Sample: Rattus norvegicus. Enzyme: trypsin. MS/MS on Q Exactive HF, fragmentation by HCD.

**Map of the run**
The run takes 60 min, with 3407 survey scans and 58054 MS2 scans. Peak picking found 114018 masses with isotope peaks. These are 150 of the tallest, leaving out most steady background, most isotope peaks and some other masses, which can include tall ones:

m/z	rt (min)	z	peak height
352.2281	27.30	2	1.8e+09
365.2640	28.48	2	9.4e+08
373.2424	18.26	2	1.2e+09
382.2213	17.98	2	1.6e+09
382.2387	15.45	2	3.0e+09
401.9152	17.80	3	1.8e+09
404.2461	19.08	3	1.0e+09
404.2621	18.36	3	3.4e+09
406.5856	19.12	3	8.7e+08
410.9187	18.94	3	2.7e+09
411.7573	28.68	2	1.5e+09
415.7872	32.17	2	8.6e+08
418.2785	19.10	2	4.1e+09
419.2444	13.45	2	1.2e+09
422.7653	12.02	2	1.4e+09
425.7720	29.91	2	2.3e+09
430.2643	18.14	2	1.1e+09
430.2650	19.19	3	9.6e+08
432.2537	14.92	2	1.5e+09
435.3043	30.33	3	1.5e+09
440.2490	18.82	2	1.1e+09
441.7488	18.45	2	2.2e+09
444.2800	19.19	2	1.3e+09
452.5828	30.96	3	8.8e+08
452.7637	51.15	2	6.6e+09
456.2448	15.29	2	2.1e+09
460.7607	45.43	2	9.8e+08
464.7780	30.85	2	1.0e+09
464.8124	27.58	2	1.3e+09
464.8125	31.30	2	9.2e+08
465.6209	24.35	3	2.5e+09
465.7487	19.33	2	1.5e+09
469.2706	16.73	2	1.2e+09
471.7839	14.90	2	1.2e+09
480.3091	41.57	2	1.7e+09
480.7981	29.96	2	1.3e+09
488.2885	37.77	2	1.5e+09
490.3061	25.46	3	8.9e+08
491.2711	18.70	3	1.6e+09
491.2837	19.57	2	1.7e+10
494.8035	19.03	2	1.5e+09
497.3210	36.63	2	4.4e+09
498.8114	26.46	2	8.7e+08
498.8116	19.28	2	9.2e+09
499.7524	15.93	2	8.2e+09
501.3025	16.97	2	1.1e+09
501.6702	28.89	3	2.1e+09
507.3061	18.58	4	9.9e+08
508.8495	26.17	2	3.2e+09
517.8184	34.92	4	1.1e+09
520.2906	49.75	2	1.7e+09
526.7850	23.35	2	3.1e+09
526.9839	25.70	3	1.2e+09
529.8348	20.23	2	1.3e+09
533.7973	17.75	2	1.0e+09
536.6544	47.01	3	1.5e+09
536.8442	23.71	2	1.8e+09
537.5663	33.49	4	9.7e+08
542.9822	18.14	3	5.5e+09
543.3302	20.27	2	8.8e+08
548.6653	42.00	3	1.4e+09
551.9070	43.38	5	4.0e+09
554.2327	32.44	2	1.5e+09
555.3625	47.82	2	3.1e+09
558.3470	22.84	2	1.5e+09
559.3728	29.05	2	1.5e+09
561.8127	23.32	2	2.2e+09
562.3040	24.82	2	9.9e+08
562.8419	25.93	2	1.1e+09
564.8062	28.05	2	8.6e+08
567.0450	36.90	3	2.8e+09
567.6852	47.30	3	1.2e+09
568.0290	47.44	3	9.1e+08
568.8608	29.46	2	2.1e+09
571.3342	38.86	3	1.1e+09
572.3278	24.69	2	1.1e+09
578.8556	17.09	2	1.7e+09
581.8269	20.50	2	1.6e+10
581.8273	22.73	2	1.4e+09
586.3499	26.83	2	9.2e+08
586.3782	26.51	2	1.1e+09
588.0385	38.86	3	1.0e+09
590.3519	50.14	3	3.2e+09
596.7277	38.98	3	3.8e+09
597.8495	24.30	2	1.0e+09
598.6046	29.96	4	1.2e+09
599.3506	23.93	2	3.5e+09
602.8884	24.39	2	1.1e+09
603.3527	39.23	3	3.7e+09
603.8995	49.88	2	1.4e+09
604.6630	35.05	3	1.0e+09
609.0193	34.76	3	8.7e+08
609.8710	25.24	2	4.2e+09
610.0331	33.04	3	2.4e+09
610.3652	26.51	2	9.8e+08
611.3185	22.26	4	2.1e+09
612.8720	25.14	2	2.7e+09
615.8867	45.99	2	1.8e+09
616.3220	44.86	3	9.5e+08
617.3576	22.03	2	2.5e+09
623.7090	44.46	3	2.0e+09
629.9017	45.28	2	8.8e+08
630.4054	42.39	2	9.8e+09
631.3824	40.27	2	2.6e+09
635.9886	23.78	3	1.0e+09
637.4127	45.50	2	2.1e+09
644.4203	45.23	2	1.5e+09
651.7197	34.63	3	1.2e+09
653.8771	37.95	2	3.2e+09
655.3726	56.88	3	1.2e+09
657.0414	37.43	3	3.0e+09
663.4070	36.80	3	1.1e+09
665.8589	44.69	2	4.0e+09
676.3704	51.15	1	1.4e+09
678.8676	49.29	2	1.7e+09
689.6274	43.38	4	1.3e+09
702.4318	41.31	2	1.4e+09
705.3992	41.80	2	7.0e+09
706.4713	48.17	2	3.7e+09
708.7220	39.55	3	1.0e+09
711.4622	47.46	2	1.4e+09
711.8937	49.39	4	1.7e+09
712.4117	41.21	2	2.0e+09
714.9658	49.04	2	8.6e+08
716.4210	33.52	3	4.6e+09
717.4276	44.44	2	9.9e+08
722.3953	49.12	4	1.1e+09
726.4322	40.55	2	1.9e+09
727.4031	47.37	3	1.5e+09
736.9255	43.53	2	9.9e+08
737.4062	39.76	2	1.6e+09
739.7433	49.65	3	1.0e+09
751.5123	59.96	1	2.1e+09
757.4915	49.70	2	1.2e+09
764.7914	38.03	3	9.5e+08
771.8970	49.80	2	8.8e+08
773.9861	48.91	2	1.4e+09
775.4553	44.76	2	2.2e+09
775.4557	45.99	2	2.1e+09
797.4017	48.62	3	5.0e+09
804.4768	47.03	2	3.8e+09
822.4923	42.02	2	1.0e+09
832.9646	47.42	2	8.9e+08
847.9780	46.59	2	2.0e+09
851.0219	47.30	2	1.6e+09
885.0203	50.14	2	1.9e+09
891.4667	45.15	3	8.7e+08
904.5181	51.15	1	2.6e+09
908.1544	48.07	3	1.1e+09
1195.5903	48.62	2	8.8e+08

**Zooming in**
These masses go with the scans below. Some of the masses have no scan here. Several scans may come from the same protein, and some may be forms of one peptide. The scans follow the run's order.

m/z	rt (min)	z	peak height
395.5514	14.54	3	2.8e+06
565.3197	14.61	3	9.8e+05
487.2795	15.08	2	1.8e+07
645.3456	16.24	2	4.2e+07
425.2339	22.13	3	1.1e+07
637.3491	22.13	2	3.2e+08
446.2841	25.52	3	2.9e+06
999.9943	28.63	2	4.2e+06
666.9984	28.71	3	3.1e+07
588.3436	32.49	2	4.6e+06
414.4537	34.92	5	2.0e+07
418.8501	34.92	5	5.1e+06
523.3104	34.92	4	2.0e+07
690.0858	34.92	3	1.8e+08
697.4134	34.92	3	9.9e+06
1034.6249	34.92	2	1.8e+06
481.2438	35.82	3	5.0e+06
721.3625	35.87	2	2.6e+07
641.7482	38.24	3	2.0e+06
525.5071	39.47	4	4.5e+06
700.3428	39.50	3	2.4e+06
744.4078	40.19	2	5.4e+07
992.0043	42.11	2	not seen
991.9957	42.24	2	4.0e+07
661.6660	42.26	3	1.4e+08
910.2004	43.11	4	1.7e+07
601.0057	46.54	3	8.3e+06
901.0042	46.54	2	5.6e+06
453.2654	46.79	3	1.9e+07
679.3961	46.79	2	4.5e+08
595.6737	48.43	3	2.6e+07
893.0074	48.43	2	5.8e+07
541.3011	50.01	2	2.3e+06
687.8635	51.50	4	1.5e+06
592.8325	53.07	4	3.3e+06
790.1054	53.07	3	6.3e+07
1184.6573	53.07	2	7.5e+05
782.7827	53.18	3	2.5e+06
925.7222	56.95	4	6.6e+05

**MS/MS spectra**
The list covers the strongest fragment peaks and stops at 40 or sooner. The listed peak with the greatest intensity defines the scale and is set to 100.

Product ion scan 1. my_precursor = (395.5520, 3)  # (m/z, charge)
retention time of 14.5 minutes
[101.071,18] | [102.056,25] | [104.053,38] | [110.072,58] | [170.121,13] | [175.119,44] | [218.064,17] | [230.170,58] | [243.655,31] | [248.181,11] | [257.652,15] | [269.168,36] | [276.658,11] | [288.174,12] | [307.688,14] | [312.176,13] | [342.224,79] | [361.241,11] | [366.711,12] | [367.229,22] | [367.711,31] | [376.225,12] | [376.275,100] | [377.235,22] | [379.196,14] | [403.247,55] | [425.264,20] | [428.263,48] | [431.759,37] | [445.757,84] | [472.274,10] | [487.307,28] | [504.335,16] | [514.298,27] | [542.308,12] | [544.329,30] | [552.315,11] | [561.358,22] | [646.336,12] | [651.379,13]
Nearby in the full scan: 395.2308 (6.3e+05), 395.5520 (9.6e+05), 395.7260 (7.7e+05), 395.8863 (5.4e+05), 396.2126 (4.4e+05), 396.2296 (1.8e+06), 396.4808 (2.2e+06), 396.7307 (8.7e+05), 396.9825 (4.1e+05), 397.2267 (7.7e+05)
Top hit: (tmt)-FHENPGVR
Conf.: 0.99
Alternatives: none
Protein: Exocyst complex component 3-like 2 (Exoc3l2, A0ABK0LK26)
Matched peaks: 102.056 (immonium E), 110.072 (immonium H), 175.119 (y1), 230.170 (intact tag), 257.652 (b2++), 377.235 (b1), 379.196 (b4++), 428.263 (y4), 514.298 (b2), 542.308 (y5)

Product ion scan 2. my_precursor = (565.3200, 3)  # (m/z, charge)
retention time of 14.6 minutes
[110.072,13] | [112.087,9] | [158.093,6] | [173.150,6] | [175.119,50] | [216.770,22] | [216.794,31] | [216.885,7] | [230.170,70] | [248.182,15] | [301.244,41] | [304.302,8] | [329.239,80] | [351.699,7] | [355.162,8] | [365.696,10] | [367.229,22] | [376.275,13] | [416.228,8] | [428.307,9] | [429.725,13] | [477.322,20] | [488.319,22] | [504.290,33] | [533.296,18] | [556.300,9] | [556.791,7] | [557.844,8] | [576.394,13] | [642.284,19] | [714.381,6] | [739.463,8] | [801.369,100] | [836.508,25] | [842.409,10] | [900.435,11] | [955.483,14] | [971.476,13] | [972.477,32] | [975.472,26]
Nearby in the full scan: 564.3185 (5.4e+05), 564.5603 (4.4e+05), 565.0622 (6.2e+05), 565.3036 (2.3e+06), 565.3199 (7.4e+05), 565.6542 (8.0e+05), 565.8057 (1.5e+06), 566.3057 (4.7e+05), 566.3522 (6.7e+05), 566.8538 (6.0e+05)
Top hit: (tmt)-HHPEQPYVTK(tmt)
Conf.: 0.99
Alternatives: none
Protein: Anion exchange protein 3 (Slc4a3, P23348)
Matched peaks: 110.072 (immonium H), 230.170 (intact tag), 355.162 (internal-PEQ), 365.696 (b4++), 367.229 (b1), 376.275 (y1), 429.725 (b5++), 477.322 (y2), 504.290 (b2), 576.394 (y3), 739.463 (y4), 836.508 (y5), 955.483 (b6)

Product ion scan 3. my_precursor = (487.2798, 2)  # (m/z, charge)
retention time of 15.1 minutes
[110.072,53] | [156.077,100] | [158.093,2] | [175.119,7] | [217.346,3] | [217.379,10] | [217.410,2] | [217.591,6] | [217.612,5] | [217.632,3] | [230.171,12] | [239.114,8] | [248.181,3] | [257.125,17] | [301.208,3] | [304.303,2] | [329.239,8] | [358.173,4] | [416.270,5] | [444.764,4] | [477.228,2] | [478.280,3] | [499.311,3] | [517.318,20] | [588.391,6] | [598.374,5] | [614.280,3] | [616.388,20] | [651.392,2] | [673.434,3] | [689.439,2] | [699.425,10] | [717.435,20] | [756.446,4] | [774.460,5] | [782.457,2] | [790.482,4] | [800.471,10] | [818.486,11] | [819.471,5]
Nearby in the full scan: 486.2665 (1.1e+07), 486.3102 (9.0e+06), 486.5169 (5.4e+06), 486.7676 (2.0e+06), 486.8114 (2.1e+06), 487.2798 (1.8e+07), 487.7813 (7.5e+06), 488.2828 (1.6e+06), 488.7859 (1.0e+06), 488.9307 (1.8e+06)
Top hit: (tmt)-VSTVTTH
Conf.: 0.99
Alternatives: none
Protein: Clusterin (Clu, P05371)
Matched peaks: 110.072 (immonium H), 156.077 (y1), 230.171 (intact tag), 239.114 (y2-H2O), 257.125 (y2), 329.239 (b1), 358.173 (y3), 416.270 (b2), 478.280 (precursor-H2O++), 499.311 (b3-H2O), 517.318 (b3), 588.391 (a4), 598.374 (b4-H2O), 616.388 (b4), 689.439 (a5), 699.425 (b5-H2O), 717.435 (b5), 800.471 (b6-H2O), 818.486 (b6)

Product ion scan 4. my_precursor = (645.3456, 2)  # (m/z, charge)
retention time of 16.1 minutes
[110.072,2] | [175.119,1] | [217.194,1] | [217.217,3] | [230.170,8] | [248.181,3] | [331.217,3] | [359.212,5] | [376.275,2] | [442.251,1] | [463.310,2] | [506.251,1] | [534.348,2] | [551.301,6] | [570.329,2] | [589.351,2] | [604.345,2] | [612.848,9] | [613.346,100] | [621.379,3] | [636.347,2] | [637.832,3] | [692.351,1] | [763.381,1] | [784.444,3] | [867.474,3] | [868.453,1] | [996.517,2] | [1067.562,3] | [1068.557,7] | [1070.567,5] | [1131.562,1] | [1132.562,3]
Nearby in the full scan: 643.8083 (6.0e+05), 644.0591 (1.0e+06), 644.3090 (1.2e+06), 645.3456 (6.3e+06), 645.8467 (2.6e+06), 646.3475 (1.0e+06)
Top hit: (tmt)-EM(ox)YSASK(tmt)
Conf.: 0.90
Alternatives: none
Protein: Adenosylhomocysteinase (Ahcy, P10760)
Matched peaks: 230.170 (intact tag), 331.217 (a1), 359.212 (b1), 376.275 (y1), 442.251 (b2-CH4SO), 463.310 (y2), 506.251 (b2), 534.348 (y3), 604.345 (y4-NH3), 613.346 (precursor-CH4SO++), 621.379 (y4), 636.347 (precursor-H2O++), 692.351 (b4-CH4SO), 763.381 (b5-CH4SO), 784.444 (y5)

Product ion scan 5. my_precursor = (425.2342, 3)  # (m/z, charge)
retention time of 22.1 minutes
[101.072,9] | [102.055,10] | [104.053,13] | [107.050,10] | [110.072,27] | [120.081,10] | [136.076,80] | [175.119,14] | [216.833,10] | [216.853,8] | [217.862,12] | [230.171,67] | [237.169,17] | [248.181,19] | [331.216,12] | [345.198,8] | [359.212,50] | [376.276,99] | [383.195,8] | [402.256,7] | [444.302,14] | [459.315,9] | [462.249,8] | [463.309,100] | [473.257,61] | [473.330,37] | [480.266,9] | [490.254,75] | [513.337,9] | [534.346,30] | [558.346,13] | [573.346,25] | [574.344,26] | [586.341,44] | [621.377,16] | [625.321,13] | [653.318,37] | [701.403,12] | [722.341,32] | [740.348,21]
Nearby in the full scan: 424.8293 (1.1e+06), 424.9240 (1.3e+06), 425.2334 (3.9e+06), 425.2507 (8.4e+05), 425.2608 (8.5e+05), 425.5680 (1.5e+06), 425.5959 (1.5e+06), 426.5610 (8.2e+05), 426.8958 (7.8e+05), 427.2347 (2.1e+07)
Relative to scan 4, this peptide measures about 16.00 Da lighter. Shared peaks include that scan's b1, y1, y2, y3 and y4. Moved by the same mass: scan 4's b2 to 490.254.
Top hit: (tmt)-EMYSASK(tmt)
Conf.: 0.99
Alternatives: none
Protein: Adenosylhomocysteinase (Ahcy, P10760)
Matched peaks: 102.055 (immonium E), 104.053 (immonium M), 136.076 (immonium Y), 230.171 (intact tag), 331.216 (a1), 359.212 (b1), 376.276 (y1), 463.309 (y2), 490.254 (b2), 534.346 (y3), 621.377 (y4), 625.321 (a3), 653.318 (b3), 722.341 (b4-H2O), 740.348 (b4)

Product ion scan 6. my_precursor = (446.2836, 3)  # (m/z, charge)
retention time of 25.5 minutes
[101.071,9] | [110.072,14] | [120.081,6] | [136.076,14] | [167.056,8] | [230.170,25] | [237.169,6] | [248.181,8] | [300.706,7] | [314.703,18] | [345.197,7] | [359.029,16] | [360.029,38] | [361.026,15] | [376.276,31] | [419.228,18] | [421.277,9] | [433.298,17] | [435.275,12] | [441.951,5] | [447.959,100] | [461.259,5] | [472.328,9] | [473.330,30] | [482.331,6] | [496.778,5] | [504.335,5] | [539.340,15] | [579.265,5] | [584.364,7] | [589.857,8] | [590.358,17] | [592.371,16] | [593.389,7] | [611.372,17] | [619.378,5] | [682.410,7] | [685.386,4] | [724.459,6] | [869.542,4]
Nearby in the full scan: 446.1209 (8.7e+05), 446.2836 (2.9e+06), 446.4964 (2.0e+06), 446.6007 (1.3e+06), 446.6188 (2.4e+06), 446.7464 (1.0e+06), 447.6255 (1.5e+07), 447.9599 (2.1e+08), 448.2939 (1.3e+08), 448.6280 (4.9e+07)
Top hit: (tmt)-RLEAVYK(tmt)
Conf.: 0.98
Alternatives: none
Protein: FERM, ARHGEF and pleckstrin domain-containing protein 2 (Farp2, D3ZFK8)
Matched peaks: 136.076 (immonium Y), 230.170 (intact tag), 314.703 (b3++), 376.276 (y1), 482.331 (b2-NH3), 539.340 (y2), 611.372 (b3-NH3), 682.410 (b4-NH3)

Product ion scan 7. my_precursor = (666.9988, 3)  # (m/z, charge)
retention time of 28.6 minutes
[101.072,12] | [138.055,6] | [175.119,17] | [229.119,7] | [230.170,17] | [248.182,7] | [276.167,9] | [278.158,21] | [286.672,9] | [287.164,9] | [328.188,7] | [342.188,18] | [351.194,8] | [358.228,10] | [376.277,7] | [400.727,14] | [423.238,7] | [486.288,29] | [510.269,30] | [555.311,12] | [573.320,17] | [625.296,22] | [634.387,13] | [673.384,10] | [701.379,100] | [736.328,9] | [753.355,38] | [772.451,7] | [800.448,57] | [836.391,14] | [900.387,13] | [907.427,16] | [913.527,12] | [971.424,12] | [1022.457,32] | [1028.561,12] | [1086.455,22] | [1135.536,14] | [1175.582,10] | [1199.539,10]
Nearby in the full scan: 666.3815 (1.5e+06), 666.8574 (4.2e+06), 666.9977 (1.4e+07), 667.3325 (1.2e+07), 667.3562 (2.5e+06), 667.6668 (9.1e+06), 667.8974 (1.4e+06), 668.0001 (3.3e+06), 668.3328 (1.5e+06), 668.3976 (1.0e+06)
Top hit: (tmt)-QQSQVLDAM(ox)QDSFTR
Conf.: 0.99
Alternatives: none
Protein: Clusterin (Clu, P05371)
Matched peaks: 101.072 (immonium Q), 175.119 (y1), 229.119 (internal-LD), 230.170 (intact tag), 276.167 (y2), 328.188 (internal-VLD), 358.228 (b1), 423.238 (y3), 486.288 (b2), 510.269 (y4), 555.311 (b3-H2O), 573.320 (b3), 625.296 (y5), 673.384 (a4), 701.379 (b4), 736.328 (y6-NH3), 753.355 (y6), 772.451 (a5), 800.448 (b5), 836.391 (y7-CH4SO), 900.387 (y7), 907.427 (y8-CH4SO), 913.527 (b6), 971.424 (y8), 1022.457 (y9-CH4SO), 1028.561 (b7), 1086.455 (y9), 1135.536 (y10-CH4SO), 1199.539 (y10)

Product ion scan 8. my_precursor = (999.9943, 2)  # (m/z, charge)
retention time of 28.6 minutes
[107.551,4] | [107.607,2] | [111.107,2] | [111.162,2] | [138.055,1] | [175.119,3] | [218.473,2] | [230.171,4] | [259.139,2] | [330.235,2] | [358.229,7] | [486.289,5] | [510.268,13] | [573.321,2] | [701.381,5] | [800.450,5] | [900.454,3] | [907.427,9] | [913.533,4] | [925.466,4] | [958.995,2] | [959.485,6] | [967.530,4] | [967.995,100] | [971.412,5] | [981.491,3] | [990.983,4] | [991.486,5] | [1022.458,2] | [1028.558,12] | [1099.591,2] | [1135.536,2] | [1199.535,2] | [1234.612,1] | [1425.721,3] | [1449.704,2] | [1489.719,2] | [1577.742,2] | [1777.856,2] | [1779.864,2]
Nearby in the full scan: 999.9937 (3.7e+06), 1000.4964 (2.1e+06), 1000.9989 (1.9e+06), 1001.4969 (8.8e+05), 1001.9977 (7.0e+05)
Same neutral mass as scan 7, in a different charge state and at about the same time. Recurring here: scan 7's b3, b4, b5, b6, b7, y1, y4 and y10.
Top hit: (tmt)-QQSQVLDAM(ox)QDSFTR
Conf.: 0.99
Alternatives: none
Protein: Clusterin (Clu, P05371)
Matched peaks: 175.119 (y1), 230.171 (intact tag), 259.139 (y2-NH3), 330.235 (a1), 358.229 (b1), 486.289 (b2), 510.268 (y4), 573.321 (b3), 701.381 (b4), 800.450 (b5), 907.427 (y8-CH4SO), 913.533 (b6), 967.995 (precursor-CH4SO++), 990.983 (precursor-H2O++), 991.486 (precursor-NH3++), 1022.458 (y9-CH4SO), 1028.558 (b7), 1099.591 (b8), 1135.536 (y10-CH4SO), 1199.535 (y10), 1234.612 (y11-CH4SO), 1425.721 (b11-CH4SO), 1449.704 (y13-CH4SO), 1489.719 (b11)

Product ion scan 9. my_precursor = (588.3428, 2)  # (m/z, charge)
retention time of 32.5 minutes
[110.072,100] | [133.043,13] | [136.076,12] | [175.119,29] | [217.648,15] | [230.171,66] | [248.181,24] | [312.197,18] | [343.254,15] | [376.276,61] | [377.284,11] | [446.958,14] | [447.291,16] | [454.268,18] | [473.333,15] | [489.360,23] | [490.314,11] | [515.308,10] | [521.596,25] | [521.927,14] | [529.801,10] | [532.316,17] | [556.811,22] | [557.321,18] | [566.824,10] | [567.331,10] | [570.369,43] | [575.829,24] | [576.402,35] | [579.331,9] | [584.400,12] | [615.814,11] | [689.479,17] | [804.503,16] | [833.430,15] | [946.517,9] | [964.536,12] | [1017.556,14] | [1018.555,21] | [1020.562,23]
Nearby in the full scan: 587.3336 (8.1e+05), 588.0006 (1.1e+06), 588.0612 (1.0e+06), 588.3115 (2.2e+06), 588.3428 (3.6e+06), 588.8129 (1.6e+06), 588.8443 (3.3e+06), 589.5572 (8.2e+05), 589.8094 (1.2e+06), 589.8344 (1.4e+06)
Top hit: (tmt)-LLQMQASR
Conf.: 0.90
Alternatives: none
Protein: Focadhesin (Focad, F1LU27)
Matched peaks: 175.119 (y1), 230.171 (intact tag), 343.254 (b1), 579.331 (precursor-H2O++), 584.400 (b3), 833.430 (y7)

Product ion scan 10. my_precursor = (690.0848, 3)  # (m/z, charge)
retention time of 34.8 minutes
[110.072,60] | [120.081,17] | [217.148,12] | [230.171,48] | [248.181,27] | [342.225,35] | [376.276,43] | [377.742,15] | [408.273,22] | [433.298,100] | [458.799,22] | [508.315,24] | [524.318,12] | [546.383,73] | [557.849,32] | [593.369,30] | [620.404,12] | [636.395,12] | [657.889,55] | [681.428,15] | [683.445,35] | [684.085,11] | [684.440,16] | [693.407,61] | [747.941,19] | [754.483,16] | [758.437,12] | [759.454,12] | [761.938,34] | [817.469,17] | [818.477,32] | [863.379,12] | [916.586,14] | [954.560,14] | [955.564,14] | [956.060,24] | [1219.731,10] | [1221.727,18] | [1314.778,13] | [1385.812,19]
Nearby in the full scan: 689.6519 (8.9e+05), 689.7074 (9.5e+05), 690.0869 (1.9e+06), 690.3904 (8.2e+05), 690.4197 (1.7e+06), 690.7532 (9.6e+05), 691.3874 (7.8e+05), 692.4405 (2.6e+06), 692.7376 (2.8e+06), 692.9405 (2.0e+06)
Top hit: (tmt)-K(tmt)LDEAVAEAHLGK(tmt)
Conf.: 0.99
Alternatives: none
Protein: Adenosylhomocysteinase (Ahcy, P10760)
Matched peaks: 110.072 (immonium H), 230.171 (intact tag), 342.225 (y4++), 376.276 (y1), 377.742 (y5++), 408.273 (b3++), 433.298 (y2), 508.315 (b5++), 546.383 (y3), 557.849 (b6++), 593.369 (b7++), 657.889 (b8++), 683.445 (y4), 684.085 (precursor-H2O+++), 693.407 (b9++), 754.483 (y5), 761.938 (b10++), 818.477 (b11++), 954.560 (y7), 955.564 (y7 isotope), 1314.778 (b8), 1385.812 (b9)

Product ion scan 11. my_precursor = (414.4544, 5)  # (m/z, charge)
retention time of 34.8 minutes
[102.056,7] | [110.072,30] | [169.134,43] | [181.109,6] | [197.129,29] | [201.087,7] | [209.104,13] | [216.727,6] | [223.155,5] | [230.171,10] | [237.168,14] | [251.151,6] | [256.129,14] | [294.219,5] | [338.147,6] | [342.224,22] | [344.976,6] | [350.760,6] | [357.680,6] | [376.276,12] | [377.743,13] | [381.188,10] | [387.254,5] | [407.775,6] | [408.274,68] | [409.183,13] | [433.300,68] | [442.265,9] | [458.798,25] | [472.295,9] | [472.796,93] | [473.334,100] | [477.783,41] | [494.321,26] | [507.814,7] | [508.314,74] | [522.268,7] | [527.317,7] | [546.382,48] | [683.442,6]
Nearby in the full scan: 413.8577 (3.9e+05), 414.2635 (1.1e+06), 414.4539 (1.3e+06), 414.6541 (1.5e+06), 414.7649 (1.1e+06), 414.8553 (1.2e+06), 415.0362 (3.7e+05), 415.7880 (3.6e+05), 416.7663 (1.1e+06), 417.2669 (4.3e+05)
The same neutral mass as scan 10, in a different charge state and at about the same time. Shared peaks include that scan's b3++, b5++, y1, y2, y3, y4, y4++ and y5++.
Top hit: (tmt)-K(tmt)LDEAVAEAHLGK(tmt)
Conf.: 0.99
Alternatives: none
Protein: Adenosylhomocysteinase (Ahcy, P10760)
Matched peaks: 102.056 (immonium E), 110.072 (immonium H), 181.109 (internal-AH-CO), 201.087 (internal-EA), 209.104 (internal-AH), 223.155 (internal-HL-CO), 230.171 (intact tag), 251.151 (internal-HL), 294.219 (b1++), 338.147 (internal-EAH), 342.224 (y4++), 350.760 (b2++), 376.276 (y1), 377.743 (y5++), 408.274 (b3++), 409.183 (internal-AEAH), 433.300 (y2), 442.265 (y6++), 472.796 (b4++), 477.783 (y7++), 508.314 (b5++), 527.317 (y8++), 546.382 (y3), 683.442 (y4)

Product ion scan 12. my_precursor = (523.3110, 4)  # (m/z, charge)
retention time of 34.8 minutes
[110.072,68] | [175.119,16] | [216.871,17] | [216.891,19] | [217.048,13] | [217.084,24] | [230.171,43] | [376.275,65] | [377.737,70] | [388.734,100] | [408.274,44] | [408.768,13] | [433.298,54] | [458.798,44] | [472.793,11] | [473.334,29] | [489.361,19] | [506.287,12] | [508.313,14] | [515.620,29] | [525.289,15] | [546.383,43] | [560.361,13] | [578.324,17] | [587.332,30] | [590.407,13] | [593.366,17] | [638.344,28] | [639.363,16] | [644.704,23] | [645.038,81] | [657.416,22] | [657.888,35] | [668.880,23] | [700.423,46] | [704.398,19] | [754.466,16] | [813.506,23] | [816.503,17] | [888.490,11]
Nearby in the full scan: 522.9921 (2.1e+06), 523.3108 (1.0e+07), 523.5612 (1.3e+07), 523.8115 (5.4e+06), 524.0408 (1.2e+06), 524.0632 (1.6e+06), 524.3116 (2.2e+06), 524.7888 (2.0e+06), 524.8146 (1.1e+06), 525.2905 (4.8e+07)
Compared with scan 11, the neutral mass is about 21.98 Da heavier. Shared peaks include scan 11's b3++, b4++, b5++, y1, y2, y3 and y5++.
Top hit: (tmt)-K(tmt)LDEAVAEAHLGK(tmt) with a sodium ion in place of a proton (+21.982 Da) (unlocalised)
Conf.: 0.90
Alternatives: none
Protein: Adenosylhomocysteinase (Ahcy, P10760)
Matched peaks: 110.072 (immonium H), 230.171 (intact tag), 376.275 (y1), 377.737 (y5++), 408.274 (b3++), 433.298 (y2), 472.793 (b4++), 508.313 (b5++), 515.620 (b10+++), 546.383 (y3), 593.366 (b7++), 638.344 (y10++), 668.880 (b8++), 704.398 (b9++), 754.466 (y5), 888.490 (y6-NH3)

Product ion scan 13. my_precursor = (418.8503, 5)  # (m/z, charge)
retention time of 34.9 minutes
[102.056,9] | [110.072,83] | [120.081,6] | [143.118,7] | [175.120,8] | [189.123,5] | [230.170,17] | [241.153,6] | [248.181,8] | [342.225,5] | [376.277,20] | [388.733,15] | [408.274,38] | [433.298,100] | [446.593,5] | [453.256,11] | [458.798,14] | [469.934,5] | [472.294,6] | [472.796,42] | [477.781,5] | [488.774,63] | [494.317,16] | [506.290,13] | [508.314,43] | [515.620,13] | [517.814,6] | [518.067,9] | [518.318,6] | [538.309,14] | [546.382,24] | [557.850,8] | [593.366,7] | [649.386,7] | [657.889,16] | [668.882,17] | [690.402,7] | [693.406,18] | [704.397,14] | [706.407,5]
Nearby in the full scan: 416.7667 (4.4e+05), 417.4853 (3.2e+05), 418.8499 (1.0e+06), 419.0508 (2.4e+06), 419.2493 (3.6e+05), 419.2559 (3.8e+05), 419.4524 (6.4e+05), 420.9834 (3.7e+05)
The same neutral mass as scan 12, in a different charge state and at about the same time. Recurring here: that scan's b5++, b7++, b8++, b9++, b10+++, y1, y2 and y3.
Top hit: (tmt)-K(tmt)LDEAVAEAHLGK(tmt) plus a sodium ion in place of a proton (+21.982 Da), site not determined
Conf.: 0.90
Alternatives: none
Protein: Adenosylhomocysteinase (Ahcy, P10760)
Matched peaks: 102.056 (immonium E), 110.072 (immonium H), 230.170 (intact tag), 342.225 (y4++), 376.277 (y1), 408.274 (b3++), 433.298 (y2), 453.256 (y6++), 472.796 (b4++), 488.774 (y7++), 508.314 (b5++), 515.620 (b10+++), 538.309 (y8++), 546.382 (y3), 557.850 (b6++), 593.366 (b7++), 668.882 (b8++), 704.397 (b9++)

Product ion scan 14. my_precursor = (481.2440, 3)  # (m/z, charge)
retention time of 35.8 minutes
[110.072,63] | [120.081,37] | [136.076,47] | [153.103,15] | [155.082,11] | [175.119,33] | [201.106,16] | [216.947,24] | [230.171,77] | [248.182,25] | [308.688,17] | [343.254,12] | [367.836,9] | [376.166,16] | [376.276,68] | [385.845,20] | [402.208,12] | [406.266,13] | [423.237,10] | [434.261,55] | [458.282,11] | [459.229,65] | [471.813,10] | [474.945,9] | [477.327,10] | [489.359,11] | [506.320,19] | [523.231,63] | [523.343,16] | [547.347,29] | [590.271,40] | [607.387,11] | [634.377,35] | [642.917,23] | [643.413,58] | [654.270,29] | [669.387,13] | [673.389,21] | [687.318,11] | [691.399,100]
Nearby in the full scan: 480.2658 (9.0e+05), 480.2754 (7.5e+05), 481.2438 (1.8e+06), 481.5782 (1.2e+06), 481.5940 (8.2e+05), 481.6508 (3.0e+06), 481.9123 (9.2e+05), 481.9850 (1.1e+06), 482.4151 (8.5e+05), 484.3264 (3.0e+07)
Top hit: (tmt)-GFLSGPMGSGM(ox)R
Conf.: 0.98
Alternatives: none
Protein: Myelin expression factor 2 (Myef2, A0A0G2K402)
Matched peaks: 120.081 (immonium F), 175.119 (y1), 230.171 (intact tag), 376.166 (y7++), 402.208 (y4-CH4SO), 406.266 (a2), 434.261 (b2), 459.229 (y5-CH4SO), 523.231 (y5), 547.347 (b3), 590.271 (y6-CH4SO), 634.377 (b4), 654.270 (y6), 673.389 (b5-H2O), 691.399 (b5)

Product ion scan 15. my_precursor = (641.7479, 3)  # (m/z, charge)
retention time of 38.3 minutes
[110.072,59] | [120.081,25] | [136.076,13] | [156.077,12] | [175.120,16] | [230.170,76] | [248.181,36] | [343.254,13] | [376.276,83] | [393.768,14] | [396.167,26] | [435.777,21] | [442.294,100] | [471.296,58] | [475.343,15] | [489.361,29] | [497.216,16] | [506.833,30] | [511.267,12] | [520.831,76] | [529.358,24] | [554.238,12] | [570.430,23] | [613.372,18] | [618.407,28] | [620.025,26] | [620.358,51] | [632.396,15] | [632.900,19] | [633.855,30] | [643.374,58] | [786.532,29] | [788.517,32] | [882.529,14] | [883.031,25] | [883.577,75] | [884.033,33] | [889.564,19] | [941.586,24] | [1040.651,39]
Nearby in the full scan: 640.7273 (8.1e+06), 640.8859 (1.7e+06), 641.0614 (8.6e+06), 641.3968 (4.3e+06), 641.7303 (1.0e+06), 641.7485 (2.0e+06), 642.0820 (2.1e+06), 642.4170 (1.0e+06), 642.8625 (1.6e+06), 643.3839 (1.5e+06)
Top hit: (tmt)-K(tmt)GPEAVPPSLLK(tmt)
Conf.: 0.99
Alternatives: none
Protein: Focadhesin (Focad, F1LU27)
Matched peaks: 230.170 (intact tag), 376.276 (y1), 393.768 (y5++), 435.777 (b4++), 442.294 (y6++), 471.296 (b5++), 489.361 (y2), 520.831 (b6++), 786.532 (y5), 883.577 (y6), 941.586 (b5), 1040.651 (b6)

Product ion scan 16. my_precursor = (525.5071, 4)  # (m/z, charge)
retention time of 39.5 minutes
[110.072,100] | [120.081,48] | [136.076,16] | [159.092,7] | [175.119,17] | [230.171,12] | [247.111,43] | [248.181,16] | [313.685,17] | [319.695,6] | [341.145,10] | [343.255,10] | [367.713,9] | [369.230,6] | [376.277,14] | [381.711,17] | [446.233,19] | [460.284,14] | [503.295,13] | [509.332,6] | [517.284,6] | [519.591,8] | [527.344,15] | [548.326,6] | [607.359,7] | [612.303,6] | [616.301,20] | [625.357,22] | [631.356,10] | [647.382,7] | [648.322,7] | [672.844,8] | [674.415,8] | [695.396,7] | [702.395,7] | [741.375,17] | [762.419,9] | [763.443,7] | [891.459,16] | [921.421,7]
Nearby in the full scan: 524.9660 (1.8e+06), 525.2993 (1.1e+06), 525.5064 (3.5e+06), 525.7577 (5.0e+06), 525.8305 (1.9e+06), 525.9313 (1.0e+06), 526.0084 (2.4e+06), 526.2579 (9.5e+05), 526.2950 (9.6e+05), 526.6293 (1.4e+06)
Top hit: (tmt)-FFTHEPQDIHHFSPM
Conf.: 0.99
Alternatives: none
Protein: Clusterin (Clu, P05371)
Matched peaks: 110.072 (immonium H), 120.081 (immonium F), 230.171 (intact tag), 247.111 (y2), 341.145 (internal-PQD), 381.711 (b4++), 446.233 (b5++), 616.301 (b8++), 625.357 (b3), 672.844 (b9++), 741.375 (b10++), 762.419 (b4), 891.459 (b5)

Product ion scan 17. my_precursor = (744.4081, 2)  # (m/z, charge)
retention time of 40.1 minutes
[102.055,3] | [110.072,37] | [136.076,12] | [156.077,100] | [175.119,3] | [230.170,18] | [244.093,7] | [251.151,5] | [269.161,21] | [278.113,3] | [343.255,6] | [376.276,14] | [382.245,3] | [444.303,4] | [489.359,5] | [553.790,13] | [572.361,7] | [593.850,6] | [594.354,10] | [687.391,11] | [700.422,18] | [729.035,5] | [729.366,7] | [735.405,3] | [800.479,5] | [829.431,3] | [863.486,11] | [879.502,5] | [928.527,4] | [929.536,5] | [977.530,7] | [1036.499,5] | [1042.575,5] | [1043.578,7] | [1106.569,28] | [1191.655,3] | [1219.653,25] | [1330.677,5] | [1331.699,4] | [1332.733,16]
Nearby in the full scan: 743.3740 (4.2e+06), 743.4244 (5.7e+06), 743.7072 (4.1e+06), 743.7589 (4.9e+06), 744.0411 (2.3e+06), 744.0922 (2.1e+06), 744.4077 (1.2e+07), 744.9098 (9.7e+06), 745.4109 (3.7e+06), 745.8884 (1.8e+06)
Top hit: (tmt)-LTQQYNELLH
Conf.: 0.99
Alternatives: none
Protein: Clusterin (Clu, P05371)
Matched peaks: 102.055 (immonium E), 110.072 (immonium H), 136.076 (immonium Y), 156.077 (y1), 230.170 (intact tag), 244.093 (internal-NE), 251.151 (y2-H2O), 269.161 (y2), 278.113 (internal-YN), 343.255 (b1), 382.245 (y3), 444.303 (b2), 572.361 (b3), 700.422 (b4), 735.405 (precursor-H2O++), 863.486 (b5), 977.530 (b6), 1106.569 (b7), 1191.655 (a8), 1219.653 (b8), 1332.733 (b9)

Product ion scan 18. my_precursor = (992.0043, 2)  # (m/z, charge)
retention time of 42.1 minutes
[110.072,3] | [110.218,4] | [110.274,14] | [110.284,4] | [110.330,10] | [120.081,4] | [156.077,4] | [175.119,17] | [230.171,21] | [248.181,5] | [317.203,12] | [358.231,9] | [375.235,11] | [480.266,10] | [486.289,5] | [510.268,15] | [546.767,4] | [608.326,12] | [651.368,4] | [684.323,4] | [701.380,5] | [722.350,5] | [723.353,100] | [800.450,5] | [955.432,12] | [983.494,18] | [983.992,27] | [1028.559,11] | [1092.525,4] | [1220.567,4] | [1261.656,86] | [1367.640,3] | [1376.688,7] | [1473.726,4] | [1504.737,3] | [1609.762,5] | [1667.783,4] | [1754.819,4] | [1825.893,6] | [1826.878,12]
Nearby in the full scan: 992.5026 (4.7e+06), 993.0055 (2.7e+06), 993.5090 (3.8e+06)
Relative to scan 8, this peptide measures about 15.98 Da lighter. The peaks in common include scan 8's b1, b2, b4, b5, b7, y1 and y4. Moved by the same mass: that scan's b11 to 1473.726.
Top hit: (tmt)-QQSQVLDAMQDSFTR
Conf.: 0.90
Alternatives: none
Protein: Clusterin (Clu, P05371)
Matched peaks: 120.081 (immonium F), 175.119 (y1), 230.171 (intact tag), 358.231 (b1), 486.289 (b2), 510.268 (y4), 701.380 (b4), 800.450 (b5), 955.432 (y8), 1028.559 (b7), 1473.726 (b11)

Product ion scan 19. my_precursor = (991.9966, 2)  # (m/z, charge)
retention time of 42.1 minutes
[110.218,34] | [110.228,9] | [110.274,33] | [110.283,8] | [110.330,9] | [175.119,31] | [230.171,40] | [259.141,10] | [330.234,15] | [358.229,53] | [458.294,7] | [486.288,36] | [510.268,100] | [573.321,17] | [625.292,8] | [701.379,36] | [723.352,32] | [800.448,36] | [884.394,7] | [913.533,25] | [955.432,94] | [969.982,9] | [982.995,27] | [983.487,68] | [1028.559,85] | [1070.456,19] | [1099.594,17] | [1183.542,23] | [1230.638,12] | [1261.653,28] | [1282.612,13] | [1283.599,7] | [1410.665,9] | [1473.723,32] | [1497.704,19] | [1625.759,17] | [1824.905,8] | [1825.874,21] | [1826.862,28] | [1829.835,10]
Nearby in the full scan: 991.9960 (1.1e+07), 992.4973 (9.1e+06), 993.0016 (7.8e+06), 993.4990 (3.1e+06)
The same precursor as scan 18 and at about the same time. The peaks in common include that scan's b2, b4, b5, b7, b11, y1, y4 and y8.
Top hit: (tmt)-QQSQVLDAMQDSFTR
Conf.: 0.99
Alternatives: none
Protein: Clusterin (Clu, P05371)
Matched peaks: 175.119 (y1), 230.171 (intact tag), 259.141 (y2-NH3), 330.234 (a1), 358.229 (b1), 458.294 (a2), 486.288 (b2), 510.268 (y4), 573.321 (b3), 625.292 (y5), 701.379 (b4), 800.448 (b5), 884.394 (y7), 913.533 (b6), 955.432 (y8), 982.995 (precursor-H2O++), 983.487 (precursor-NH3++), 1028.559 (b7), 1070.456 (y9), 1099.594 (b8), 1183.542 (y10), 1230.638 (b9), 1282.612 (y11), 1410.665 (y12), 1473.723 (b11), 1497.704 (y13), 1625.759 (y14)

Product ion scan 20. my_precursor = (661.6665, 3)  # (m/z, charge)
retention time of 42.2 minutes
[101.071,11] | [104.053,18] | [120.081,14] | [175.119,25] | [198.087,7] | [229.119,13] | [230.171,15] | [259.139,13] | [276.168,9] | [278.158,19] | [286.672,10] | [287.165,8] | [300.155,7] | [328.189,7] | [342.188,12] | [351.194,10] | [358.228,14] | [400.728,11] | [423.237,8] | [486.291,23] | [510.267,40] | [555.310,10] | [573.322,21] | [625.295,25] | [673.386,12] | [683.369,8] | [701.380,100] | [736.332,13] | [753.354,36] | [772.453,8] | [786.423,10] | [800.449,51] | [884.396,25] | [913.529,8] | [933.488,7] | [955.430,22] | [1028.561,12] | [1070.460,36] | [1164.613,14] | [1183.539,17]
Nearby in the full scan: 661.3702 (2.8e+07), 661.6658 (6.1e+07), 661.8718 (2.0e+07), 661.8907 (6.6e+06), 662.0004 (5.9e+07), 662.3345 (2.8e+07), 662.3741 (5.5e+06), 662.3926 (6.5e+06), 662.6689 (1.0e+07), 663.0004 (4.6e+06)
The same neutral mass as scan 19, at another charge and at about the same time. The peaks in common include scan 19's b7, y1, y4, y5, y7, y8, y9 and y10.
Top hit: (tmt)-QQSQVLDAMQDSFTR
Conf.: 0.99
Alternatives: none
Protein: Clusterin (Clu, P05371)
Matched peaks: 101.071 (immonium Q), 104.053 (immonium M), 120.081 (immonium F), 175.119 (y1), 229.119 (internal-LD), 230.171 (intact tag), 259.139 (y2-NH3), 276.168 (y2), 300.155 (internal-LDA), 328.189 (internal-VLD), 358.228 (b1), 423.237 (y3), 486.291 (b2), 510.267 (y4), 555.310 (b3-H2O), 573.322 (b3), 625.295 (y5), 673.386 (a4), 683.369 (b4-H2O), 701.380 (b4), 736.332 (y6-NH3), 753.354 (y6), 772.453 (a5), 800.449 (b5), 884.396 (y7), 913.529 (b6), 955.430 (y8), 1028.561 (b7), 1070.460 (y9), 1183.539 (y10)

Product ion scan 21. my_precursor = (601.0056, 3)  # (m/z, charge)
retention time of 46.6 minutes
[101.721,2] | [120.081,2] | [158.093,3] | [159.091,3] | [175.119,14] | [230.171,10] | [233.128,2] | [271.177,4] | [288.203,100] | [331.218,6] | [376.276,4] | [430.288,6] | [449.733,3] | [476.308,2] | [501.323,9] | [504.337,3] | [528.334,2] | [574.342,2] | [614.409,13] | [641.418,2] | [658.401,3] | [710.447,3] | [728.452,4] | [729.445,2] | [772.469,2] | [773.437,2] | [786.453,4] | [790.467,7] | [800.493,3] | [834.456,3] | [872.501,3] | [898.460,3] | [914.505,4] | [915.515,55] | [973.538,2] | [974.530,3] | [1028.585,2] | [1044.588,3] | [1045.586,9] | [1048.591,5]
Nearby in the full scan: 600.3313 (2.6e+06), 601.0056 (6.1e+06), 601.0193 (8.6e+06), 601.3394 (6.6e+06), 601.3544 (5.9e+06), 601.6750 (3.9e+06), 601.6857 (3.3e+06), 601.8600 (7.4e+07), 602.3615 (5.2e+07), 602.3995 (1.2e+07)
Top hit: (tmt)-VFISNIPYDM(ox)K(tmt)
Conf.: 0.90
Alternatives: none
Protein: Myelin expression factor 2 (Myef2, A0A0G2K402)
Matched peaks: 120.081 (immonium F), 230.171 (intact tag), 376.276 (y1), 449.733 (y5++), 476.308 (b2), 574.342 (y3-CH4SO), 773.437 (b5-NH3), 790.467 (b5), 834.456 (y5-CH4SO), 898.460 (y5)

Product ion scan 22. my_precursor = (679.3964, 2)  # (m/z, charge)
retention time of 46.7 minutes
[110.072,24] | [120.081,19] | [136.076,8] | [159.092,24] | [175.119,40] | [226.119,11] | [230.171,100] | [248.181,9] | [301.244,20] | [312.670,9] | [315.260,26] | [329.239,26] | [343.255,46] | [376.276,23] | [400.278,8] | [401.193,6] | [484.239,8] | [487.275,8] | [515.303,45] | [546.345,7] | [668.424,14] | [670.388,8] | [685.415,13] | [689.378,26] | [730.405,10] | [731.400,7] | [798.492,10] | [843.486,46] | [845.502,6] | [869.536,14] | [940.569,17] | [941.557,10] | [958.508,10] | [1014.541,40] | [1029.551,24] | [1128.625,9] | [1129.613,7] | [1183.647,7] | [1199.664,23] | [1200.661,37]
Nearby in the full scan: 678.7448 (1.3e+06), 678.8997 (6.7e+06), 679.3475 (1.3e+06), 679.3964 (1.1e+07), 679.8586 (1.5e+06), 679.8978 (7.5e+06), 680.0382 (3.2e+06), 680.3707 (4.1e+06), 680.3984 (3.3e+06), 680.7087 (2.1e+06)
Top hit: (tmt)-VADIGLAAWGR
Conf.: 0.99
Alternatives: none
Protein: Adenosylhomocysteinase (Ahcy, P10760)
Matched peaks: 159.092 (immonium W), 175.119 (y1), 230.171 (intact tag), 301.244 (a1), 329.239 (b1), 400.278 (b2), 401.193 (y3-NH3), 515.303 (b3), 670.388 (precursor-H2O++), 685.415 (b5), 730.405 (y7), 798.492 (b6), 843.486 (y8), 869.536 (b7), 940.569 (b8), 958.508 (y9), 1029.551 (y10)

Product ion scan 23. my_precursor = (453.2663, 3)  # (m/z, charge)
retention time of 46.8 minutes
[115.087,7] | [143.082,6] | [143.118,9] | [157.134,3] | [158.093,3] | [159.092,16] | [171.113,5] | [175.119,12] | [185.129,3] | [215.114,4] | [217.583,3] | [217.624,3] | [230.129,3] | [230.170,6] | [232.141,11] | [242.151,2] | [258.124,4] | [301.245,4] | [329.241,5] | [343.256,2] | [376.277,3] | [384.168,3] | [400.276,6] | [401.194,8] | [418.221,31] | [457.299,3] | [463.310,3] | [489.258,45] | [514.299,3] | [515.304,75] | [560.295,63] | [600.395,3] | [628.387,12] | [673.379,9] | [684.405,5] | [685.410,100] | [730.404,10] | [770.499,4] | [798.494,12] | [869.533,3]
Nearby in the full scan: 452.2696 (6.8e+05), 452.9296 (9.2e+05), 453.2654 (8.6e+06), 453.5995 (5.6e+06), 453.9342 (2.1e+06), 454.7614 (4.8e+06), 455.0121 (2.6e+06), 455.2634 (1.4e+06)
Same neutral mass as scan 22, in a different charge state and at about the same time. Recurring here: scan 22's b1, b2, b3, b5, b6, b7, y1 and y7.
Top hit: (tmt)-VADIGLAAWGR
Conf.: 0.99
Alternatives: none
Protein: Adenosylhomocysteinase (Ahcy, P10760)
Matched peaks: 115.087 (internal-AA-CO), 143.082 (internal-AA), 143.118 (internal-IG-CO), 157.134 (internal-LA-CO), 158.093 (y1-NH3), 159.092 (immonium W), 171.113 (internal-IG), 175.119 (y1), 185.129 (internal-LA), 215.114 (y2-NH3), 230.129 (internal-AW-CO), 230.170 (intact tag), 232.141 (y2), 242.151 (internal-GLA), 258.124 (internal-AW), 301.245 (a1), 329.241 (b1), 400.276 (b2), 401.194 (y3-NH3), 418.221 (y3), 489.258 (y4), 515.304 (b3), 560.295 (y5), 600.395 (a4), 628.387 (b4), 673.379 (y6), 685.410 (b5), 730.404 (y7), 770.499 (a6), 798.494 (b6), 869.533 (b7)

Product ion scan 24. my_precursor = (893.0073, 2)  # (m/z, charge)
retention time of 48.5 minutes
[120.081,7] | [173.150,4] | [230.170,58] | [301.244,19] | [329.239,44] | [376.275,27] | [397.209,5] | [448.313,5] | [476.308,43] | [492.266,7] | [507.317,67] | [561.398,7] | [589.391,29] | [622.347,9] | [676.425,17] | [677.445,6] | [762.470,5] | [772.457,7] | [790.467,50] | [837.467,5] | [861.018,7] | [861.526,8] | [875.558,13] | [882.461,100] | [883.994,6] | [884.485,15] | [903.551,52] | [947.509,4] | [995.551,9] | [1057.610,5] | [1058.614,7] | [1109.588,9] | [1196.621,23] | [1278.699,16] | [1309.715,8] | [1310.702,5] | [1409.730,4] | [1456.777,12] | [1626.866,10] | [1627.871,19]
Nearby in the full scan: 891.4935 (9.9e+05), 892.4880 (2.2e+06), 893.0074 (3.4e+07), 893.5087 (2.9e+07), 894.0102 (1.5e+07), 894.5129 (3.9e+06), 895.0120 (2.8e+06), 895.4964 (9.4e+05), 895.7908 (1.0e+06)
Compared with scan 21, this peptide measures about 15.99 Da lighter. Recurring here: that scan's b2, b5 and y1. Moved by the same mass: scan 21's y5 to 882.461.
Top hit: (tmt)-VFISNIPYDMK(tmt)
Conf.: 0.99
Alternatives: none
Protein: Myelin expression factor 2 (Myef2, A0A0G2K402)
Matched peaks: 120.081 (immonium F), 230.170 (intact tag), 301.244 (a1), 329.239 (b1), 376.275 (y1), 448.313 (a2), 476.308 (b2), 507.317 (y2), 561.398 (a3), 589.391 (b3), 622.347 (y3), 676.425 (b4), 762.470 (a5), 772.457 (b5-H2O), 790.467 (b5), 875.558 (a6), 882.461 (y5), 883.994 (precursor-H2O++), 884.485 (precursor-NH3++), 903.551 (b6), 995.551 (y6), 1109.588 (y7), 1196.621 (y8), 1278.699 (b9), 1309.715 (y9), 1409.730 (b10), 1456.777 (y10)

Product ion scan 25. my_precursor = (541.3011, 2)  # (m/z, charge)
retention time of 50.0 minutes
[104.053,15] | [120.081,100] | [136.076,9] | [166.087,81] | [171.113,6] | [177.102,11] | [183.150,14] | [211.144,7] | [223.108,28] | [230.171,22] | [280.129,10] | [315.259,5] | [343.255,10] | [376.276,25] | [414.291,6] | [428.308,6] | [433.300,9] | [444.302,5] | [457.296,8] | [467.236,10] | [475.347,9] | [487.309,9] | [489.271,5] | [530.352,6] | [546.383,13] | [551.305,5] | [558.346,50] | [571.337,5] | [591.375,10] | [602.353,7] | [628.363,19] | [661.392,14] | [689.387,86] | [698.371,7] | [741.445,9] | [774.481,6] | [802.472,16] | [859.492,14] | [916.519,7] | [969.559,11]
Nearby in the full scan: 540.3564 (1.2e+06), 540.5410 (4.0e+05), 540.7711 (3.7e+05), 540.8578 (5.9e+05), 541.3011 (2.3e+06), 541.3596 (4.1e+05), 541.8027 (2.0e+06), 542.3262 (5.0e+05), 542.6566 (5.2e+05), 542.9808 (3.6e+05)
Top hit: (tmt)-LGSAMIGGF
Conf.: 0.99
Alternatives: none
Protein: Myelin expression factor 2 (Myef2, A0A0G2K402)
Matched peaks: 104.053 (immonium M), 120.081 (immonium F), 166.087 (y1), 171.113 (internal-IG), 223.108 (y2), 230.171 (intact tag), 280.129 (y3), 315.259 (a1), 343.255 (b1), 487.309 (b3), 530.352 (a4), 558.346 (b4), 661.392 (a5), 689.387 (b5), 774.481 (a6), 802.472 (b6), 859.492 (b7), 916.519 (b8)

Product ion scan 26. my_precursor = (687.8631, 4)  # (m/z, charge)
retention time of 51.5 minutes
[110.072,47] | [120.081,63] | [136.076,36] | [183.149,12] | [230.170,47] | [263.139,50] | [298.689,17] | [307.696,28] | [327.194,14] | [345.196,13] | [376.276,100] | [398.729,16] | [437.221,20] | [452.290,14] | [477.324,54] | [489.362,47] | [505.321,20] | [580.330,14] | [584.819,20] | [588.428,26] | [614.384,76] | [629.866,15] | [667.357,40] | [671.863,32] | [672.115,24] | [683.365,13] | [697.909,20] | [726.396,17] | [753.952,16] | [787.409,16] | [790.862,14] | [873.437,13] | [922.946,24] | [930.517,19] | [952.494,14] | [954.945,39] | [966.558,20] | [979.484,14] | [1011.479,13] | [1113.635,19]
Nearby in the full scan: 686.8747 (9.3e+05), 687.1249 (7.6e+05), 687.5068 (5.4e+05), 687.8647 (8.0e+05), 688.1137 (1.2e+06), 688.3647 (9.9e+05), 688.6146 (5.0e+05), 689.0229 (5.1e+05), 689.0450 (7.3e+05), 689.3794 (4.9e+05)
Top hit: (tmt)-DGPLNM(ox)ILDDGGDLTNLIHTK(tmt) and a sodium ion in place of a proton (+21.982 Da), position not fixed by the fragments
Conf.: 0.40
Alternatives: none
Protein: Adenosylhomocysteinase (Ahcy, P10760), if the peptide is right
Matched peaks: 110.072 (immonium H), 230.170 (intact tag), 298.689 (y3-H2O++), 307.696 (y3++), 345.196 (b1), 376.276 (y1), 477.324 (y2), 614.384 (y3), 671.863 (precursor-CH4SO++++), 672.115 (precursor-CH4SO++++ isotope), 683.365 (precursor-H2O++++), 726.396 (b5), 873.437 (b6)

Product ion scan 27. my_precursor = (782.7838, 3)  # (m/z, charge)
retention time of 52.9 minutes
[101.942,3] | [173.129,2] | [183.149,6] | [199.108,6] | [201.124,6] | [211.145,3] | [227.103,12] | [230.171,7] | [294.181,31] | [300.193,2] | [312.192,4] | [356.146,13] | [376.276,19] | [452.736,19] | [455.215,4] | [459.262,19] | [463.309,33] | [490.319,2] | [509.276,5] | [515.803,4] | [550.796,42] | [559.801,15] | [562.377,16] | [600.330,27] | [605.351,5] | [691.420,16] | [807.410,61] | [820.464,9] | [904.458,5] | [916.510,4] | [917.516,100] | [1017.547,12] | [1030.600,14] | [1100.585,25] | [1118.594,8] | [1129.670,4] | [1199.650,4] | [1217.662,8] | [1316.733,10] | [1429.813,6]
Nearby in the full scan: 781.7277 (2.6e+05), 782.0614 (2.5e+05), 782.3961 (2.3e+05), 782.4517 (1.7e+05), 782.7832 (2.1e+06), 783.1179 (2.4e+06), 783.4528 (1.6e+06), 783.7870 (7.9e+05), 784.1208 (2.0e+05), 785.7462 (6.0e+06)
Top hit: (tmt)-LFDSDPITVVLPEEVSK(tmt)
Conf.: 0.99
Alternatives: none
Protein: Clusterin (Clu, P05371)
Matched peaks: 173.129 (internal-TV-CO), 183.149 (internal-PI-CO), 199.108 (internal-PE-CO), 201.124 (internal-TV), 211.145 (internal-PI), 227.103 (internal-PE), 230.171 (intact tag), 294.181 (internal-PIT-H2O), 300.193 (internal-TVV), 312.192 (internal-PIT), 356.146 (internal-PEE), 376.276 (y1), 455.215 (internal-PEEV), 459.262 (y6++), 463.309 (y2), 490.319 (b2), 515.803 (y7++), 562.377 (y3), 605.351 (b3), 691.420 (y4), 807.410 (b5), 820.464 (y5), 904.458 (b6), 917.516 (y6), 1017.547 (b7), 1030.600 (y7), 1100.585 (b8-H2O), 1118.594 (b8), 1129.670 (y8), 1199.650 (b9-H2O), 1217.662 (b9), 1316.733 (b10), 1429.813 (b11)

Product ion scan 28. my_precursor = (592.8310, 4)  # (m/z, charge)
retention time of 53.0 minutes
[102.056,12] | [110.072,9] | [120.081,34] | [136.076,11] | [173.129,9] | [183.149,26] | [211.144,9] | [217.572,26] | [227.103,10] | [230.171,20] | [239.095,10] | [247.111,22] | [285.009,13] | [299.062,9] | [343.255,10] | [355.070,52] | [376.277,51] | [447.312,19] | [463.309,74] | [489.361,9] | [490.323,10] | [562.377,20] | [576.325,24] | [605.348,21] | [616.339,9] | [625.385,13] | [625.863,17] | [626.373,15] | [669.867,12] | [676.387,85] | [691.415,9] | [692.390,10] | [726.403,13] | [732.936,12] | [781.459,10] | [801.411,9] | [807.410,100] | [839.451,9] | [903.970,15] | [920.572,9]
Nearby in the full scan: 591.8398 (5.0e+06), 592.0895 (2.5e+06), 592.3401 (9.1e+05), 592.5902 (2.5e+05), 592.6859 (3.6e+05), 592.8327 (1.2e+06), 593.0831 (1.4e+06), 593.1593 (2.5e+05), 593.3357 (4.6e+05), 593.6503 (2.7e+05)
Against scan 27, this peptide measures about 21.97 Da heavier. The peaks in common include that scan's b2, b3, b5, y1, y2, y3 and y4.
Top hit: (tmt)-LFDSDPITVVLPEEVSK(tmt) with a sodium ion in place of a proton (+21.982 Da) (unlocalised)
Conf.: 0.90
Alternatives: none
Protein: Clusterin (Clu, P05371)
Matched peaks: 102.056 (immonium E), 120.081 (immonium F), 183.149 (internal-PI-CO), 211.144 (internal-PI), 230.171 (intact tag), 343.255 (b1), 376.277 (y1), 463.309 (y2), 490.323 (b2), 562.377 (y3), 576.325 (y8++), 605.348 (b3), 625.863 (y9++), 676.387 (y10++), 691.415 (y4), 732.936 (y11++), 781.459 (y12++), 807.410 (b5)

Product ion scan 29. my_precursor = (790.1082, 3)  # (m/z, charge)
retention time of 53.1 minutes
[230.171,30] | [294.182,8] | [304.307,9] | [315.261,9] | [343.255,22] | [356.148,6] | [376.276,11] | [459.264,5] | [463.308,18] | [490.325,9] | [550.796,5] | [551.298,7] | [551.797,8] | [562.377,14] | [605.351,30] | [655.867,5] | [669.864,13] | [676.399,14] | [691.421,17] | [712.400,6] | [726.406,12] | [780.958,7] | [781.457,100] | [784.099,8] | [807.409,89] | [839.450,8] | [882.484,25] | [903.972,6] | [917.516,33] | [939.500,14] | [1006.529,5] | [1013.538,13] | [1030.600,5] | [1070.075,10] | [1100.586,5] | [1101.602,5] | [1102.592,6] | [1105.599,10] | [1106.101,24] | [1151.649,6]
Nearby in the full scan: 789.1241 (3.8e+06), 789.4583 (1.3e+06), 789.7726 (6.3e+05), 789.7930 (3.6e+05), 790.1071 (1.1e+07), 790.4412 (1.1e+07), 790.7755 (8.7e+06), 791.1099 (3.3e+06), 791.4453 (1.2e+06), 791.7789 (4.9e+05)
The same neutral mass and time as scan 28, whose b2, b3, b5, y2, y3, y4, y10++ and y12++ are here too. So it is probably the same peptide, though this scan can't settle it alone.
Top hit: no reliable match

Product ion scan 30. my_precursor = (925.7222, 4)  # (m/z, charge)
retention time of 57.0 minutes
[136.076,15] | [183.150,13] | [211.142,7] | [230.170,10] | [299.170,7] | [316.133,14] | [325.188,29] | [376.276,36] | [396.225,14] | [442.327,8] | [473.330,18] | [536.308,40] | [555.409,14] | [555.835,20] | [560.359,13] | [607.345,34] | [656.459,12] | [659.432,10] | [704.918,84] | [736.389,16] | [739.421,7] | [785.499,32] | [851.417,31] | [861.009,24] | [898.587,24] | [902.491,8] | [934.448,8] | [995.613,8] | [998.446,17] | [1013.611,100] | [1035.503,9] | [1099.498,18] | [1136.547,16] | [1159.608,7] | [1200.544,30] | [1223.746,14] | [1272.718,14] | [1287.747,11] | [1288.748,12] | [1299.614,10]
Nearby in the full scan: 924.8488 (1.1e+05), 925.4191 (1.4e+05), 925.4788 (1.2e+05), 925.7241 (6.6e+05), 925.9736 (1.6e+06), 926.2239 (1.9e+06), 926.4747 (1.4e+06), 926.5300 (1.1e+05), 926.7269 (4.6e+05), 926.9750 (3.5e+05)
Top hit: (tmt)-VIITEIDPINALQAAMEGYEVTTM(ox)DEAC(cam)K(tmt)
Conf.: 0.99
Alternatives: none
Protein: Adenosylhomocysteinase (Ahcy, P10760)
Matched peaks: 136.076 (immonium Y), 230.170 (intact tag), 299.170 (internal-INA), 325.188 (internal-PIN), 376.276 (y1), 396.225 (internal-PINA), 442.327 (b2), 536.308 (y2), 555.409 (b3), 607.345 (y3), 656.459 (b4), 736.389 (y4), 785.499 (b5), 851.417 (y5), 898.587 (b6), 934.448 (y6-CH4SO), 998.446 (y6), 1013.611 (b7), 1035.503 (y7-CH4SO), 1099.498 (y7), 1136.547 (y8-CH4SO), 1200.544 (y8), 1223.746 (b9), 1299.614 (y9)

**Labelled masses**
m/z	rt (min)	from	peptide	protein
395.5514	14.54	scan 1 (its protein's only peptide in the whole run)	(tmt)-FHENPGVR	Exoc3l2 (rests on one peptide)
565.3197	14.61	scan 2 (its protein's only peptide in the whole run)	(tmt)-HHPEQPYVTK(tmt)	Slc4a3 (rests on one peptide)
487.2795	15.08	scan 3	(tmt)-VSTVTTH	Clu
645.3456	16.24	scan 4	(tmt)-EM(ox)YSASK(tmt)	Ahcy
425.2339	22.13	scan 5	(tmt)-EMYSASK(tmt)	Ahcy
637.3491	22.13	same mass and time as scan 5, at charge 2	(tmt)-EMYSASK(tmt)	Ahcy
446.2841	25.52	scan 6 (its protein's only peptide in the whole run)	(tmt)-RLEAVYK(tmt)	Farp2 (rests on one peptide)
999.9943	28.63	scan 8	(tmt)-QQSQVLDAM(ox)QDSFTR	Clu
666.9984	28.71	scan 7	(tmt)-QQSQVLDAM(ox)QDSFTR	Clu
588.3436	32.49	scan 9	(tmt)-LLQMQASR	Focad
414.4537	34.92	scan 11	(tmt)-K(tmt)LDEAVAEAHLGK(tmt)	Ahcy
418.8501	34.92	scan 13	(tmt)-K(tmt)LDEAVAEAHLGK(tmt), carrying a sodium ion in place of a proton (+21.982 Da) at an undetermined site	Ahcy
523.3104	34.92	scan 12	(tmt)-K(tmt)LDEAVAEAHLGK(tmt) plus a sodium ion in place of a proton (+21.982 Da), site not determined	Ahcy
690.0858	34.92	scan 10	(tmt)-K(tmt)LDEAVAEAHLGK(tmt)	Ahcy
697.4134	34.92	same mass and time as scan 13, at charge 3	(tmt)-K(tmt)LDEAVAEAHLGK(tmt) and a sodium ion in place of a proton (+21.982 Da), position not fixed by the fragments	Ahcy
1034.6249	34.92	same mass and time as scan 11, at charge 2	(tmt)-K(tmt)LDEAVAEAHLGK(tmt)	Ahcy
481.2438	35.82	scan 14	(tmt)-GFLSGPMGSGM(ox)R	Myef2
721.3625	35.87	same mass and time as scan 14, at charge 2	(tmt)-GFLSGPMGSGM(ox)R	Myef2
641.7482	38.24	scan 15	(tmt)-K(tmt)GPEAVPPSLLK(tmt)	Focad
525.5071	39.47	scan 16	(tmt)-FFTHEPQDIHHFSPM	Clu
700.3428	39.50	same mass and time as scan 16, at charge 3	(tmt)-FFTHEPQDIHHFSPM	Clu
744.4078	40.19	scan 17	(tmt)-LTQQYNELLH	Clu
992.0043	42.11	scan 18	(tmt)-QQSQVLDAMQDSFTR	Clu
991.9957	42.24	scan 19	(tmt)-QQSQVLDAMQDSFTR	Clu
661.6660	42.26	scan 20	(tmt)-QQSQVLDAMQDSFTR	Clu
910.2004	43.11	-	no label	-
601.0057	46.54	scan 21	(tmt)-VFISNIPYDM(ox)K(tmt)	Myef2
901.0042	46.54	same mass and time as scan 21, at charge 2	(tmt)-VFISNIPYDM(ox)K(tmt)	Myef2
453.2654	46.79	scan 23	(tmt)-VADIGLAAWGR	Ahcy
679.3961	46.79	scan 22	(tmt)-VADIGLAAWGR	Ahcy
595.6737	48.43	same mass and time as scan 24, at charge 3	(tmt)-VFISNIPYDMK(tmt)	Myef2
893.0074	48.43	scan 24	(tmt)-VFISNIPYDMK(tmt)	Myef2
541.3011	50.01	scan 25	(tmt)-LGSAMIGGF	Myef2
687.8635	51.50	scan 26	(tmt)-DGPLNM(ox)ILDDGGDLTNLIHTK(tmt) and a sodium ion in place of a proton (+21.982 Da), position not fixed by the fragments (only a guess)	Ahcy, if the peptide is right
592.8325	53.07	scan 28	(tmt)-LFDSDPITVVLPEEVSK(tmt) + a sodium ion in place of a proton (+21.982 Da) (site open)	Clu
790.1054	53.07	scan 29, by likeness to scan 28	(tmt)-LFDSDPITVVLPEEVSK(tmt) + a sodium ion in place of a proton (+21.982 Da) (site open)	Clu
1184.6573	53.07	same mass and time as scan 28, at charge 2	(tmt)-LFDSDPITVVLPEEVSK(tmt) with a sodium ion in place of a proton (+21.982 Da); the site is not settled	Clu
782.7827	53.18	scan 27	(tmt)-LFDSDPITVVLPEEVSK(tmt)	Clu
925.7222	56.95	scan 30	(tmt)-VIITEIDPINALQAAMEGYEVTTM(ox)DEAC(cam)K(tmt)	Ahcy

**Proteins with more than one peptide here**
- Scans 3, 7, 8, 16, 17, 18, 19, 20, 27 and 28: 5 peptides of Clusterin (Clu, P05371). These scans cover residues 167-181, 194-208, 336-345, 384-390 and 407-423 of its 447 residues.
- Scans 4, 5, 10, 11, 12, 13, 22, 23 and 30: 4 peptides of Adenosylhomocysteinase (Ahcy, P10760). These scans cover residues 9-19, 37-43, 239-267 and 389-401 of its 432 residues. Scan 26 may belong here too.
- Scans 9 and 15: 2 peptides of Focadhesin (Focad, F1LU27). These scans cover residues 108-115 and 1374-1385 of its 1798 residues.
- Scans 14, 21, 24 and 25: 3 peptides of Myelin expression factor 2 (Myef2, A0A0G2K402). These scans cover residues 93-103, 426-434 and 495-506 of its 591 residues.